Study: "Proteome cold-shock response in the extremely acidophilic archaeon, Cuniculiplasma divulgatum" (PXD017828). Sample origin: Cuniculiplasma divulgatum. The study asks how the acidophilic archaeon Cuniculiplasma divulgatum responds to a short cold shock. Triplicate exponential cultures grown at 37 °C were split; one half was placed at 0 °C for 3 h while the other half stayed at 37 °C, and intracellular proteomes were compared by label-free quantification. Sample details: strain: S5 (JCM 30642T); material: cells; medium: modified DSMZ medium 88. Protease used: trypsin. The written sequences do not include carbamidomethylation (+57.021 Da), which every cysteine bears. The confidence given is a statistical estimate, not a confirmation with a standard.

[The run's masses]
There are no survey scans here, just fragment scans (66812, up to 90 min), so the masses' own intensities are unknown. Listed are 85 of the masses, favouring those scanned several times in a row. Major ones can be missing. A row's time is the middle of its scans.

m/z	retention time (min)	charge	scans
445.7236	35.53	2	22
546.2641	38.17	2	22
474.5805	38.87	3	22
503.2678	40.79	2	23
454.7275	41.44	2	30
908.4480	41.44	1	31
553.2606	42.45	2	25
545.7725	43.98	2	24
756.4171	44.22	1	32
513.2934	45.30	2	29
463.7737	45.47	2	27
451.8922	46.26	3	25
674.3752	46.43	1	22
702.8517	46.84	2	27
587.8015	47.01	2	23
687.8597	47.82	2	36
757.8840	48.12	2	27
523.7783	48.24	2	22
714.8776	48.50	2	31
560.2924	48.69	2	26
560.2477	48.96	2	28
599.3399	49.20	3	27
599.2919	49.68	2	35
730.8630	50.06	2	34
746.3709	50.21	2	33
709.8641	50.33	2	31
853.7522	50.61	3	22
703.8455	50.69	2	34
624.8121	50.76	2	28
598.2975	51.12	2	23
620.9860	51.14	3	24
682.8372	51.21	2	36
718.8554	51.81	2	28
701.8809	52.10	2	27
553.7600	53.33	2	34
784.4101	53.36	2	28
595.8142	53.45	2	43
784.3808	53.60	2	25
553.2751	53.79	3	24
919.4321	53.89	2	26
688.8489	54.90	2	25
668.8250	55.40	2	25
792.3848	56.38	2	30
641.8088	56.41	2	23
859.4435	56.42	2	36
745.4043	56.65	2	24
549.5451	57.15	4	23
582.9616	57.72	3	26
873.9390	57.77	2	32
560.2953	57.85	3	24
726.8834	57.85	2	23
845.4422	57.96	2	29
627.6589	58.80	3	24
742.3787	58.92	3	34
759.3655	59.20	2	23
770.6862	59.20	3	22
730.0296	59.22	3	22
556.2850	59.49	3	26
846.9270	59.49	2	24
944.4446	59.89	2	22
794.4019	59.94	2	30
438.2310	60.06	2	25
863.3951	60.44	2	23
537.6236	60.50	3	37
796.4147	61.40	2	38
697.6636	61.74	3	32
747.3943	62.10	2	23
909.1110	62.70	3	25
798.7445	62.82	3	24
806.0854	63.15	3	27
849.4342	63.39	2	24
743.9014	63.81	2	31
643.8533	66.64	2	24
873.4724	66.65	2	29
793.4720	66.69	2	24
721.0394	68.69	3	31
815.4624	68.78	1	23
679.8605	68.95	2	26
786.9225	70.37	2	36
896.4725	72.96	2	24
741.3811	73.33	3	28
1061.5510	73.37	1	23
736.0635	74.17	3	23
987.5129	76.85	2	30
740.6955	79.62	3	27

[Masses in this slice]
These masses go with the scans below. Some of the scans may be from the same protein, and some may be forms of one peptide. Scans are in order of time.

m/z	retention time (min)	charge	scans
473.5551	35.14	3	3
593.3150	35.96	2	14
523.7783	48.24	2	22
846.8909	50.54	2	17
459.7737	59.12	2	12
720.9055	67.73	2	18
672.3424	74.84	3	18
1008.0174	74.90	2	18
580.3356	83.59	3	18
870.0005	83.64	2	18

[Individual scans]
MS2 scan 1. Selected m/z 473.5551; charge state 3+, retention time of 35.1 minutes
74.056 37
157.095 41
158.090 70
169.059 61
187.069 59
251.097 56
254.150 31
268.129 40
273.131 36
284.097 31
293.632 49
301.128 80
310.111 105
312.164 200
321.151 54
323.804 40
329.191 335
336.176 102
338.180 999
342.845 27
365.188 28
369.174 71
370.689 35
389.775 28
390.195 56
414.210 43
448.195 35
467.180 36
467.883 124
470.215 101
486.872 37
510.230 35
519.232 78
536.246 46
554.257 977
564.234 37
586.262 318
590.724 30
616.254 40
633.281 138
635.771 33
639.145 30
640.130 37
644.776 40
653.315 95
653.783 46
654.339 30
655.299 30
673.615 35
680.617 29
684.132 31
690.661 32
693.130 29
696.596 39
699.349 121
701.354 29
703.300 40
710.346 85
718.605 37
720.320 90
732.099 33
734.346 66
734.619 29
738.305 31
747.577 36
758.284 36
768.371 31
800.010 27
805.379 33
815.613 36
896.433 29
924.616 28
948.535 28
Leading candidate: IYHGDLSNENEK
How sure: 0.99
Lower-ranked matches: none
Source protein: Tricorn protease (CSP5_0003, A0A1N5RYF4)
Peaks accounted for:
  293.632 b5 2+
  390.195 y3
  414.210 b3
  467.883 p-NH3 3+
  519.232 y4
  586.262 b5
  616.254 y5-NH3
  633.281 y5
  644.776 y11-NH3 2+
  699.349 b6
  703.300 y6-NH3
  720.320 y6
  768.371 b7-H2O

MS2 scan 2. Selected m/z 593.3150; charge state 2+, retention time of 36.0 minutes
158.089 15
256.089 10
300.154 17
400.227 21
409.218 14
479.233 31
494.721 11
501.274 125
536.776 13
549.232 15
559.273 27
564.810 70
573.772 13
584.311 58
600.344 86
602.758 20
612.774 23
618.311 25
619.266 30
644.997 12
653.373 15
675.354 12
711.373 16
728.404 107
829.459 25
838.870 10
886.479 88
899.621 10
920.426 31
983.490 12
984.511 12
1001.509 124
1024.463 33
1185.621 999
Leading candidate: LADGTQVTQPR
How sure: 0.99
Lower-ranked matches: none
Source protein: Tricorn protease (CSP5_0003, A0A1N5RYF4)
Peaks accounted for:
  300.154 b3
  400.227 y3
  501.274 y4
  536.776 y10 2+
  584.311 p-H2O 2+
  600.344 y5
  711.373 y6-NH3
  728.404 y6
  829.459 y7
  886.479 y8
  983.490 y9-H2O
  1001.509 y9
  1185.621 p

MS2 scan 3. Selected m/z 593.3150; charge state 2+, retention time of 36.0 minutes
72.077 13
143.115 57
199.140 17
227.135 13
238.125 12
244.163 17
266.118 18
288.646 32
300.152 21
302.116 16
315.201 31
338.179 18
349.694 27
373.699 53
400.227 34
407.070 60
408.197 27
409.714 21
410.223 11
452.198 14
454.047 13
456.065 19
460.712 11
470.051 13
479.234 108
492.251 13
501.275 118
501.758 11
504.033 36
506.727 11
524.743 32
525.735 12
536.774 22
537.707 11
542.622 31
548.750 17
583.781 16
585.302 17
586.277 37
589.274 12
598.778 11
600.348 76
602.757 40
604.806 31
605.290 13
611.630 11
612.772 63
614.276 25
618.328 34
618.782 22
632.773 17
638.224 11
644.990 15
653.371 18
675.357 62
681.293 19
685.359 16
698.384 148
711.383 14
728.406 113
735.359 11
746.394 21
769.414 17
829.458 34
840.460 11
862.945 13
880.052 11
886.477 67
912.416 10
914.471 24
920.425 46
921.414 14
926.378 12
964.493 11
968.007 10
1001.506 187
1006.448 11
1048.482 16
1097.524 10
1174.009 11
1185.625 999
Same precursor as scan 2 and at about the same time. The peaks in common include that scan's y3, y4, y5, y6, y7, y8, y9 and y10 2+.
Leading candidate: LADGTQVTQPR
How sure: 0.99
Lower-ranked matches: none
Source protein: Tricorn protease (CSP5_0003, A0A1N5RYF4)
Peaks accounted for:
  300.152 b3
  400.227 y3
  492.251 y9-H2O 2+
  501.275 y4
  536.774 y10 2+
  586.277 b6
  600.348 y5
  685.359 b7
  711.383 y6-NH3
  728.406 y6
  829.458 y7
  886.477 y8
  914.471 b9
  1001.506 y9
  1185.625 p

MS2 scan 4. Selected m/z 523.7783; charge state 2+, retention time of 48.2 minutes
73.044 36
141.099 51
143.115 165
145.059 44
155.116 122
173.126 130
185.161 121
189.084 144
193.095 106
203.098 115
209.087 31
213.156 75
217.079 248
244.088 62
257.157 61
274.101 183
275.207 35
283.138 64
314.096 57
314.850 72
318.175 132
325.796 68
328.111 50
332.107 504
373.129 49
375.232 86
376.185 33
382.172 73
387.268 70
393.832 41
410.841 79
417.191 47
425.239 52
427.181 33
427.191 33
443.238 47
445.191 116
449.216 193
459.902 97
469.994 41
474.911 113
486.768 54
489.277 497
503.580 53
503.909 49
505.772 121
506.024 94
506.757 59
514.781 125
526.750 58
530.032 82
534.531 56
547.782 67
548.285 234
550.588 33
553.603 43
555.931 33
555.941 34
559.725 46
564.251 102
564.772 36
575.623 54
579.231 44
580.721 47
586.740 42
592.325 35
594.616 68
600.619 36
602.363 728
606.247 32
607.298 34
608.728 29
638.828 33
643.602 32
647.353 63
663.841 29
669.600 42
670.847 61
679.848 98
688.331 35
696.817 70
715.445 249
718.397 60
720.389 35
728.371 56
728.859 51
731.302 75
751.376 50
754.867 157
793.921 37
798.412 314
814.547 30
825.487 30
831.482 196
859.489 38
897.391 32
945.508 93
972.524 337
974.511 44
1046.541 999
Leading candidate: TDDLLNTVR
How sure: 0.99
Lower-ranked matches: none
Source protein: Uncharacterized protein (CPM_0926, A0A1N5UGB1)
Peaks accounted for:
  189.084 a2
  217.079 b2
  257.157 y2-NH3
  314.096 b3-H2O
  332.107 b3
  375.232 y3
  427.181 b4-H2O
  445.191 b4
  489.277 y4
  514.781 p-H2O 2+
  602.363 y5
  715.445 y6
  945.508 y8
  1046.541 p

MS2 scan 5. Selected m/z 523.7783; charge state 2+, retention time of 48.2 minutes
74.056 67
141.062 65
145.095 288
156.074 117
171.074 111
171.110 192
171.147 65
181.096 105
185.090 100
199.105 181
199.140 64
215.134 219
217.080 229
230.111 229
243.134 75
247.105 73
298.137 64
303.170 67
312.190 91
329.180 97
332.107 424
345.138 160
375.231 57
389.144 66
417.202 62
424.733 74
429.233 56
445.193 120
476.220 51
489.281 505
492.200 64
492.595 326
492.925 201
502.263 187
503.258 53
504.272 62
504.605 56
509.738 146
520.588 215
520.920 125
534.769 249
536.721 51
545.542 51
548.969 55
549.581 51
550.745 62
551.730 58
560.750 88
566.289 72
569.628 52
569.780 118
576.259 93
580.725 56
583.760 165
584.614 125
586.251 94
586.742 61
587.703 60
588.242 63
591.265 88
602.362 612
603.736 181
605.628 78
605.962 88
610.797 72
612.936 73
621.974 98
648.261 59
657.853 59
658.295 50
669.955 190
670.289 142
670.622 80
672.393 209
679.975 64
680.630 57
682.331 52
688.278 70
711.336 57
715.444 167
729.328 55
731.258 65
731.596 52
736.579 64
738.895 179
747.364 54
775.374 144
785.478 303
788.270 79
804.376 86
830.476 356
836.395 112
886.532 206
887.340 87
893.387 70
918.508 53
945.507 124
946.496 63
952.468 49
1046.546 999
Same precursor as scan 4 and at about the same time. The peaks in common include scan 4's b2, b3, b4, y3, y4, y5, y6 and y8.
Leading candidate: TDDLLNTVR
How sure: 0.99
Lower-ranked matches: none
Source protein: Uncharacterized protein (CPM_0926, A0A1N5UGB1)
Peaks accounted for:
  217.080 b2
  329.180 int LNT
  332.107 b3
  375.231 y3
  445.193 b4
  489.281 y4
  602.362 y5
  715.444 y6
  830.476 y7
  945.507 y8
  1046.546 p

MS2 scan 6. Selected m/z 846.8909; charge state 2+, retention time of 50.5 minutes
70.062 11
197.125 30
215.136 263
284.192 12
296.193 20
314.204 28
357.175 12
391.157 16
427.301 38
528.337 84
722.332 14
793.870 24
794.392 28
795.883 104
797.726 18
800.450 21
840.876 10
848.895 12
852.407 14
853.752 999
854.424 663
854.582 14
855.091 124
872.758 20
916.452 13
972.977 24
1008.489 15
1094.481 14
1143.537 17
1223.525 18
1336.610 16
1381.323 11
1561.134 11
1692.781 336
Leading candidate: DLQIEDDQGASVMGSK
How sure: 0.60
Lower-ranked matches: none
Source protein: Uncharacterized protein (CPM_0926, A0A1N5UGB1), if the peptide is right
Peaks accounted for:
  357.175 b3
  1094.481 y11
  1223.525 y12
  1336.610 y13
  1692.781 p

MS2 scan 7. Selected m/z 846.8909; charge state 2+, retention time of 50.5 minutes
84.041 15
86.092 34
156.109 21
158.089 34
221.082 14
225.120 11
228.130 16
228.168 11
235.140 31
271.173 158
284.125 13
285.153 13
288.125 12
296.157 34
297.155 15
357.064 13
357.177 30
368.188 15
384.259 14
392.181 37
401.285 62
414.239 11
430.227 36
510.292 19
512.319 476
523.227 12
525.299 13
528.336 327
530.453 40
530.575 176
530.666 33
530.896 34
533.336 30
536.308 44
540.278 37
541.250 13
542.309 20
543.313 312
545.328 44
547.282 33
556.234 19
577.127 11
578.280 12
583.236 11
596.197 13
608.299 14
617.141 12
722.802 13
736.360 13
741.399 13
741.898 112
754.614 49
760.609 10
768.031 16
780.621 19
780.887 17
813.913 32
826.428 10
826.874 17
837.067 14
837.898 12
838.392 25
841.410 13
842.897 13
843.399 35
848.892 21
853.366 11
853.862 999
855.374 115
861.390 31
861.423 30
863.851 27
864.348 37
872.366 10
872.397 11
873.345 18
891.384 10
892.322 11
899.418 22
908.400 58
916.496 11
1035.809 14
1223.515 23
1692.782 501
Leading candidate: DLQIEDDQGASVMGSK
How sure: 0.90
Lower-ranked matches: none
Source protein: Uncharacterized protein (CPM_0926, A0A1N5UGB1)
Peaks accounted for:
  357.177 b3
  608.299 y6
  736.360 y8
  837.898 p-H2O 2+
  838.392 p-NH3 2+
  1223.515 y12
  1692.782 p

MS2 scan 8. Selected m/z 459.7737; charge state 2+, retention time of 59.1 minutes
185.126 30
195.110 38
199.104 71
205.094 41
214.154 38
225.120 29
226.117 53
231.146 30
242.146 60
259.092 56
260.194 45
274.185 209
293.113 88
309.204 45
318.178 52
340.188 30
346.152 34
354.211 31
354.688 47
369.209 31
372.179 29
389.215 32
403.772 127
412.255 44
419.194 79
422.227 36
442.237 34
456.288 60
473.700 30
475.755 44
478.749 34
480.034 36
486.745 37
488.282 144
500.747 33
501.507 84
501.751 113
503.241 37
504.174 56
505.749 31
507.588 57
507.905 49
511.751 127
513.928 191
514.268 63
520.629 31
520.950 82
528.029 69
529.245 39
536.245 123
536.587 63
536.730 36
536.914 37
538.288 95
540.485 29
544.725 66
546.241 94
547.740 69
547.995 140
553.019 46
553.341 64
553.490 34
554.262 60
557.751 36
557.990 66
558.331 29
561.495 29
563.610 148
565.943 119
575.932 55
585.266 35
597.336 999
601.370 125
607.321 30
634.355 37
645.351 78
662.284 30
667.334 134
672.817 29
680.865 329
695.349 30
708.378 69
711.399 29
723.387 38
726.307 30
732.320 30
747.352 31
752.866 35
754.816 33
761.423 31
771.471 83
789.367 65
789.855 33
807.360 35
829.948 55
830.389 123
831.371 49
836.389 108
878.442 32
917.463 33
Leading candidate: FGLIVDVR
How sure: 0.90
Lower-ranked matches: none
Source protein: Tricorn protease (CSP5_0003, A0A1N5RYF4)
Peaks accounted for:
  205.094 b2
  274.185 y2
  318.178 b3
  389.215 y3
  488.282 y4
  601.370 y5
  645.351 b6
  771.471 y7

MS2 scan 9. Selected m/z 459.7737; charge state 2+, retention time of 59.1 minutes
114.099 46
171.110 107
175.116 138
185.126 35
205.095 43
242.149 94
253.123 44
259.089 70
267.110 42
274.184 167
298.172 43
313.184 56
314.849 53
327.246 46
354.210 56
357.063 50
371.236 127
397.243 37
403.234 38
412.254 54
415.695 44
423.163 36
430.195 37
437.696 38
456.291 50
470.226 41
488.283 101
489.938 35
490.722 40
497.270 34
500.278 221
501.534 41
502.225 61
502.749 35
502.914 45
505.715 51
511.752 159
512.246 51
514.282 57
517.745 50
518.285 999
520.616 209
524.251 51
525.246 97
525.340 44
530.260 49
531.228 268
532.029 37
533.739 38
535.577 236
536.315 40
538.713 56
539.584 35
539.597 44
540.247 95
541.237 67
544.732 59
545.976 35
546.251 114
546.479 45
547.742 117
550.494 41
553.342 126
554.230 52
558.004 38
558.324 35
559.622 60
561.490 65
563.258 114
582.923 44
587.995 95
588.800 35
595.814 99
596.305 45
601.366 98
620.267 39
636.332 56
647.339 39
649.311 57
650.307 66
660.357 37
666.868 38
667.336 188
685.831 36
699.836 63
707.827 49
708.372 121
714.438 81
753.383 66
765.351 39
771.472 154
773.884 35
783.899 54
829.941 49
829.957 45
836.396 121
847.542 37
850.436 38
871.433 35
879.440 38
Same precursor as scan 8 and at about the same time. Recurring here: scan 8's b2, y2, y4, y5 and y7.
Leading candidate: FGLIVDVR
How sure: 0.90
Lower-ranked matches: none
Source protein: Tricorn protease (CSP5_0003, A0A1N5RYF4)
Peaks accounted for:
  175.116 y1
  205.095 b2
  274.184 y2
  488.283 y4
  601.366 y5
  714.438 y6
  771.472 y7

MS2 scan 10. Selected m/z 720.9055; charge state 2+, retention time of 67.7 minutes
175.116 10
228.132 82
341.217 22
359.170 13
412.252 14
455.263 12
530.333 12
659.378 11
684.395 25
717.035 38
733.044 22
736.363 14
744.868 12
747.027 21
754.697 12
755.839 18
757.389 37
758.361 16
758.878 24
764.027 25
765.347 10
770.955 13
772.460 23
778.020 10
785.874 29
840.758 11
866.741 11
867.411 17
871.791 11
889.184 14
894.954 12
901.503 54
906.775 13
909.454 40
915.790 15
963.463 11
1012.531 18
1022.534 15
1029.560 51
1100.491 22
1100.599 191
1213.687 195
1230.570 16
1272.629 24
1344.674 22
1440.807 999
Leading candidate: VQIAQELELLER
How sure: 0.99
Lower-ranked matches: none
Source protein: Uncharacterized protein (CPM_0926, A0A1N5UGB1)
Peaks accounted for:
  175.116 y1
  228.132 b2
  341.217 b3
  412.252 b4
  530.333 y4
  659.378 y5
  772.460 y6
  901.503 y7
  1012.531 y8-NH3
  1029.560 y8
  1100.599 y9
  1213.687 y10
  1440.807 p

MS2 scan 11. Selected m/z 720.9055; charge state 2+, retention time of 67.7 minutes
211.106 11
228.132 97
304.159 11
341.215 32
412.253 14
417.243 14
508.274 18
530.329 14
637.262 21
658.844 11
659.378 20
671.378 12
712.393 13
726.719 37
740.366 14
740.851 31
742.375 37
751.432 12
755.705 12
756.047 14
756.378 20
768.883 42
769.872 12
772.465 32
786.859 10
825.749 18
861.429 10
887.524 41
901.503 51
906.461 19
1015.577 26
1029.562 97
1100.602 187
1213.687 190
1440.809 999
The same precursor as scan 10 and at about the same time. Recurring here: that scan's b4, y4, y5, y6, y7, y8, y9 and y10.
Leading candidate: VQIAQELELLER
How sure: 0.99
Lower-ranked matches: none
Source protein: Uncharacterized protein (CPM_0926, A0A1N5UGB1)
Peaks accounted for:
  211.106 b2-NH3
  228.132 b2
  304.159 y2
  341.215 b3
  412.253 b4
  417.243 y3
  530.329 y4
  659.378 y5
  671.378 y11 2+
  712.393 p-NH3 2+
  772.465 y6
  901.503 y7
  1029.562 y8
  1100.602 y9
  1213.687 y10
  1440.809 p

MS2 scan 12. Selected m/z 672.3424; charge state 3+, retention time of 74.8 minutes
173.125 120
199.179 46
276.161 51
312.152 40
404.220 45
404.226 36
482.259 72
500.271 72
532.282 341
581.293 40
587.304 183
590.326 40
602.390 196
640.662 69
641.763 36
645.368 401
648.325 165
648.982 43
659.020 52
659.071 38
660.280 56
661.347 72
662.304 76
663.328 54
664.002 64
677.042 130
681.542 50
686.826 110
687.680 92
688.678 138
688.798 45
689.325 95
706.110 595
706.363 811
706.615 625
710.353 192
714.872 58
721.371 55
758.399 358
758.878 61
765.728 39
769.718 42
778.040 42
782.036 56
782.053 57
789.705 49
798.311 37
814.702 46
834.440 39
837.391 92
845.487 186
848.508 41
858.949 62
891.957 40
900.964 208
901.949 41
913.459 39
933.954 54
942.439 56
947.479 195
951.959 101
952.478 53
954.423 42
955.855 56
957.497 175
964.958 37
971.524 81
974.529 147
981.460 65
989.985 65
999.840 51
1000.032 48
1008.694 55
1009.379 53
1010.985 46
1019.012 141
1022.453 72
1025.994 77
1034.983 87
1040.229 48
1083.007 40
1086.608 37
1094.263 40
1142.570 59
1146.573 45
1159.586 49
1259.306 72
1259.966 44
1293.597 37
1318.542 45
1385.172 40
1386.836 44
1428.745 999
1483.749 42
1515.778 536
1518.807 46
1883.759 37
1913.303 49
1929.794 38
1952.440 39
Leading candidate: GLESLSPDEIESLIQQTR
How sure: 0.90
Lower-ranked matches: none
Source protein: Uncharacterized protein (CPM_0926, A0A1N5UGB1)
Peaks accounted for:
  276.161 y2
  404.226 y3
  482.259 b5-H2O
  500.271 b5
  532.282 y4
  587.304 b6
  645.368 y5
  706.363 y12-NH3 2+
  714.872 y12 2+
  758.399 y13 2+
  845.487 y7
  957.497 y8-NH3
  974.529 y8
  1428.745 y12
  1483.749 b14
  1515.778 y13

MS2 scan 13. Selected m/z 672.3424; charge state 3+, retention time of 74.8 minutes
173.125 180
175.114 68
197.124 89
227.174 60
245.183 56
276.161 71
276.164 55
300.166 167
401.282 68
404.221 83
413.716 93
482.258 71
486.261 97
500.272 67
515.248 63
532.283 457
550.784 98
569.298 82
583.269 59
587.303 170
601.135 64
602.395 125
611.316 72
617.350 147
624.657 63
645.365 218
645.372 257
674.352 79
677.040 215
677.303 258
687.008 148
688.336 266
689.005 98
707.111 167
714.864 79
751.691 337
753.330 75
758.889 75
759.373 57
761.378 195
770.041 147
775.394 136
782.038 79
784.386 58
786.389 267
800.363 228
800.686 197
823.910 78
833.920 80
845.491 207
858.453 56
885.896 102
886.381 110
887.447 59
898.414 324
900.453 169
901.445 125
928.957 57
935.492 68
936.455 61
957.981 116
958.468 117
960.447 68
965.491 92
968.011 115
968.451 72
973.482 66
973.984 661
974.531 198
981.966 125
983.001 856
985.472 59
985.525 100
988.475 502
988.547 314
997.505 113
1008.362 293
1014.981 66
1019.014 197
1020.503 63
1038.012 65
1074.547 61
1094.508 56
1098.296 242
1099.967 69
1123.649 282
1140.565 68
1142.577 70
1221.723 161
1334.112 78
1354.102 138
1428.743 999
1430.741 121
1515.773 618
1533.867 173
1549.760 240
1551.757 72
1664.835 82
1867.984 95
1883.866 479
Same precursor as scan 12 and at about the same time. The peaks in common include scan 12's y3, y4, y5, y7, y8, y12, y12 2+ and y13.
Leading candidate: GLESLSPDEIESLIQQTR
How sure: 0.90
Lower-ranked matches: none
Source protein: Uncharacterized protein (CPM_0926, A0A1N5UGB1)
Peaks accounted for:
  276.164 y2
  404.221 y3
  482.258 b5-H2O
  500.272 b5
  515.248 y4-NH3
  532.283 y4
  569.298 b6-H2O
  587.303 b6
  645.365 y5
  714.864 y12 2+
  845.491 y7
  858.453 y15 2+
  974.531 y8
  1428.743 y12
  1515.773 y13

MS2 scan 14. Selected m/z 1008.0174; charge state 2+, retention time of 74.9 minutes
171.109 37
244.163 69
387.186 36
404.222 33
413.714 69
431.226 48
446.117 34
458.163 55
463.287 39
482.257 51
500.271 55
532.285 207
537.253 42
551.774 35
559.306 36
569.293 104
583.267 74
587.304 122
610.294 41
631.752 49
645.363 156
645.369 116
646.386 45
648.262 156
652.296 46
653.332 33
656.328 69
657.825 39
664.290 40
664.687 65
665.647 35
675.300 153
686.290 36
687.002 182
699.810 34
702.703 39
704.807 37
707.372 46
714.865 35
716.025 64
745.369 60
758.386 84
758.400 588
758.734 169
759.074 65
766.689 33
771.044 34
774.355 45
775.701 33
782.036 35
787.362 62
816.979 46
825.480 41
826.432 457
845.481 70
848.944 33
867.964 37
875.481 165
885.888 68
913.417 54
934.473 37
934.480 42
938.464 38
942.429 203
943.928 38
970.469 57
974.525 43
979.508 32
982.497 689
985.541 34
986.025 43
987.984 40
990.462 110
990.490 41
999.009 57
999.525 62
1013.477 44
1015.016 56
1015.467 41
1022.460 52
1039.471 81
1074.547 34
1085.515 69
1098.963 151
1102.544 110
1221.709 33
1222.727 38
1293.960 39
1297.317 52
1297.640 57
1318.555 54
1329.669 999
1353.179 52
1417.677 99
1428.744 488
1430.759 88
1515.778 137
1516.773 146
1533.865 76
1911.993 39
Same neutral mass as scan 12, in a different charge state and at about the same time. Shared peaks include that scan's y4, y5, y7, y8, y12, y12 2+, y13 and y13 2+.
Leading candidate: GLESLSPDEIESLIQQTR
How sure: 0.99
Lower-ranked matches: none
Source protein: Uncharacterized protein (CPM_0926, A0A1N5UGB1)
Peaks accounted for:
  387.186 b4
  404.222 y3
  482.257 b5-H2O
  500.271 b5
  532.285 y4
  559.306 a6
  569.293 b6-H2O
  587.304 b6
  645.369 y5
  657.825 y11-NH3 2+
  714.865 y12 2+
  758.386 y13 2+
  845.481 y7
  974.525 y8
  979.508 y17 2+
  999.009 p-H2O 2+
  1428.744 y12
  1515.778 y13
  1516.773 y13 isotope

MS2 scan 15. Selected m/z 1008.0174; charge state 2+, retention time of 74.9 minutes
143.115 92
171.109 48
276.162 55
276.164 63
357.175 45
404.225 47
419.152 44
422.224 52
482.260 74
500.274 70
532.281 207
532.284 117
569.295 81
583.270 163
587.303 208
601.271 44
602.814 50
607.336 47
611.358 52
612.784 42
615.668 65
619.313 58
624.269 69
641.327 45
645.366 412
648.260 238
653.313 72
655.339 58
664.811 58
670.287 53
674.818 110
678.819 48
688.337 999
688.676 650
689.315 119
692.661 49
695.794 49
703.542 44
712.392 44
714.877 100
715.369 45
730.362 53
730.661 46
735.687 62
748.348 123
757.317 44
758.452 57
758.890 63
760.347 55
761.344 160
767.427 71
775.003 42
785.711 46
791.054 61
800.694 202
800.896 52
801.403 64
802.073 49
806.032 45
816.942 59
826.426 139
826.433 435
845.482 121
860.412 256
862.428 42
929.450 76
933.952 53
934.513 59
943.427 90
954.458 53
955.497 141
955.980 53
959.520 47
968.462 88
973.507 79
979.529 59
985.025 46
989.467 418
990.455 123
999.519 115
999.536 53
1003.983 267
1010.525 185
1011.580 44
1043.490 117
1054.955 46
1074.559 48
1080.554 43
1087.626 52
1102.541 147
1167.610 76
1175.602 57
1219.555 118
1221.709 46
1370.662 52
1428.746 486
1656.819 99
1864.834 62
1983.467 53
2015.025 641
Same precursor as scan 14 and at about the same time. The peaks in common include scan 14's b5, b6, y3, y4, y5, y7, y12 and y12 2+.
Leading candidate: GLESLSPDEIESLIQQTR
How sure: 0.99
Lower-ranked matches: none
Source protein: Uncharacterized protein (CPM_0926, A0A1N5UGB1)
Peaks accounted for:
  143.115 a2
  276.164 y2
  404.225 y3
  482.260 b5-H2O
  500.274 b5
  532.284 y4
  569.295 b6-H2O
  587.303 b6
  645.366 y5
  714.877 y12 2+
  758.452 y6
  845.482 y7
  999.519 p-NH3 2+
  1087.626 y9
  1370.662 b13
  1428.746 y12
  2015.025 p

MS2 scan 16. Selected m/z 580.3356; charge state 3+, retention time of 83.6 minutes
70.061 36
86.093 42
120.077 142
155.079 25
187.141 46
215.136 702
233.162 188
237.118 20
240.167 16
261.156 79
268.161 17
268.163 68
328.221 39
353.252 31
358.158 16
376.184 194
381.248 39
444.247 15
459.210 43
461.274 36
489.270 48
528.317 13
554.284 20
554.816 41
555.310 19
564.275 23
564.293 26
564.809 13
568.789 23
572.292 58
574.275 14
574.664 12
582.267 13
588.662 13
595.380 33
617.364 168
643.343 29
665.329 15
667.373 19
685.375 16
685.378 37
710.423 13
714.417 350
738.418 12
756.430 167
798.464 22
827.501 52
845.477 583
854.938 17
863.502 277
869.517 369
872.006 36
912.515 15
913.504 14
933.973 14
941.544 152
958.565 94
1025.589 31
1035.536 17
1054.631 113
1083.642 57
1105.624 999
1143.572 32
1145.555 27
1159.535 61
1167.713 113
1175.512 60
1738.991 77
Leading candidate: TIDEILLNLPSEIIR
How sure: 0.99
Lower-ranked matches: none
Source protein: Tricorn protease (CSP5_0003, A0A1N5RYF4)
Peaks accounted for:
  459.210 b4
  554.284 b5-H2O
  572.292 b5
  574.664 p-NH3 3+
  617.364 y5
  667.373 b6-H2O
  685.375 b6
  714.417 y6
  798.464 b7
  827.501 y7
  941.544 y8
  1025.589 b9
  1054.631 y9
  1105.624 b10-NH3
  1167.713 y10
  1738.991 p

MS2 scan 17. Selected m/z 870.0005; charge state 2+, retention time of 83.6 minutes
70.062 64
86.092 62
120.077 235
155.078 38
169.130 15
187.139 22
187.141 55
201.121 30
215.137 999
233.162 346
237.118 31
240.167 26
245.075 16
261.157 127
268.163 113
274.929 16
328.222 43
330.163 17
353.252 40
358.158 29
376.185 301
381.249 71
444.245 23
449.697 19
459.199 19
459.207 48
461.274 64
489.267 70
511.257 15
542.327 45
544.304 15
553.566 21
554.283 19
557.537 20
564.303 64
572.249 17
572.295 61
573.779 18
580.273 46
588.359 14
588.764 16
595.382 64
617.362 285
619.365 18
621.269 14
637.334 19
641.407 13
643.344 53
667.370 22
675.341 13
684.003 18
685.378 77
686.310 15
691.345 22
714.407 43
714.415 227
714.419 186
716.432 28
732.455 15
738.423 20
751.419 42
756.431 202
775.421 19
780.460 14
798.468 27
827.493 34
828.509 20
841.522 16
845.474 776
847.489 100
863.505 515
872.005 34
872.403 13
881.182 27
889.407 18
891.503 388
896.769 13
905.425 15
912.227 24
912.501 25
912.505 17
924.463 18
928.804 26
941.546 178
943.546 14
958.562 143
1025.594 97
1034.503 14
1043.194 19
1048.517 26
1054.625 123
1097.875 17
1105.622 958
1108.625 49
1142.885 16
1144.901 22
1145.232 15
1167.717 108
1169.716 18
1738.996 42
The same neutral mass as scan 16, in a different charge state and at about the same time. Recurring here: that scan's b7, b9, y5, y6, y7, y8, y9 and y10.
Leading candidate: TIDEILLNLPSEIIR
How sure: 0.99
Lower-ranked matches: none
Source protein: Tricorn protease (CSP5_0003, A0A1N5RYF4)
Peaks accounted for:
  187.141 a2
  215.137 b2
  330.163 b3
  358.158 int IDE
  459.207 b4
  554.283 b5-H2O
  572.295 b5
  617.362 y5
  667.370 b6-H2O
  685.378 b6
  714.415 y6
  780.460 b7-H2O
  798.468 b7
  827.493 y7
  912.505 b8
  941.546 y8
  1025.594 b9
  1054.625 y9
  1105.622 b10-NH3
  1167.717 y10
  1738.996 p

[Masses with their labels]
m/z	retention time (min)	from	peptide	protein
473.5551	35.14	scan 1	IYHGDLSNENEK	Tricorn protease (A0A1N5RYF4)
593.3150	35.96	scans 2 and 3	LADGTQVTQPR	Tricorn protease (A0A1N5RYF4)
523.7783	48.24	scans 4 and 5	TDDLLNTVR	Uncharacterized protein (A0A1N5UGB1)
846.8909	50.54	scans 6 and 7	DLQIEDDQGASVMGSK	Uncharacterized protein (A0A1N5UGB1)
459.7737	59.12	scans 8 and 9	FGLIVDVR	Tricorn protease (A0A1N5RYF4)
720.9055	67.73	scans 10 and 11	VQIAQELELLER	Uncharacterized protein (A0A1N5UGB1)
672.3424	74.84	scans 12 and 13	GLESLSPDEIESLIQQTR	Uncharacterized protein (A0A1N5UGB1)
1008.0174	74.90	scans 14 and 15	GLESLSPDEIESLIQQTR	Uncharacterized protein (A0A1N5UGB1)
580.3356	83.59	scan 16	TIDEILLNLPSEIIR	Tricorn protease (A0A1N5RYF4)
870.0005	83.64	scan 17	TIDEILLNLPSEIIR	Tricorn protease (A0A1N5RYF4)

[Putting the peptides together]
- Scans 1, 2, 3, 8, 9, 16 and 17: 4 peptides of Tricorn protease (CSP5_0003, A0A1N5RYF4). These scans cover residues 750-761, 789-803, 875-882 and 969-979 of its 1035 residues.
- Scans 4, 5, 7, 10, 11, 12, 13, 14 and 15: 4 peptides of Uncharacterized protein (CPM_0926, A0A1N5UGB1). These scans cover residues 11-28, 61-72 and 136-160 of its 200 residues. Scan 6 may belong here too.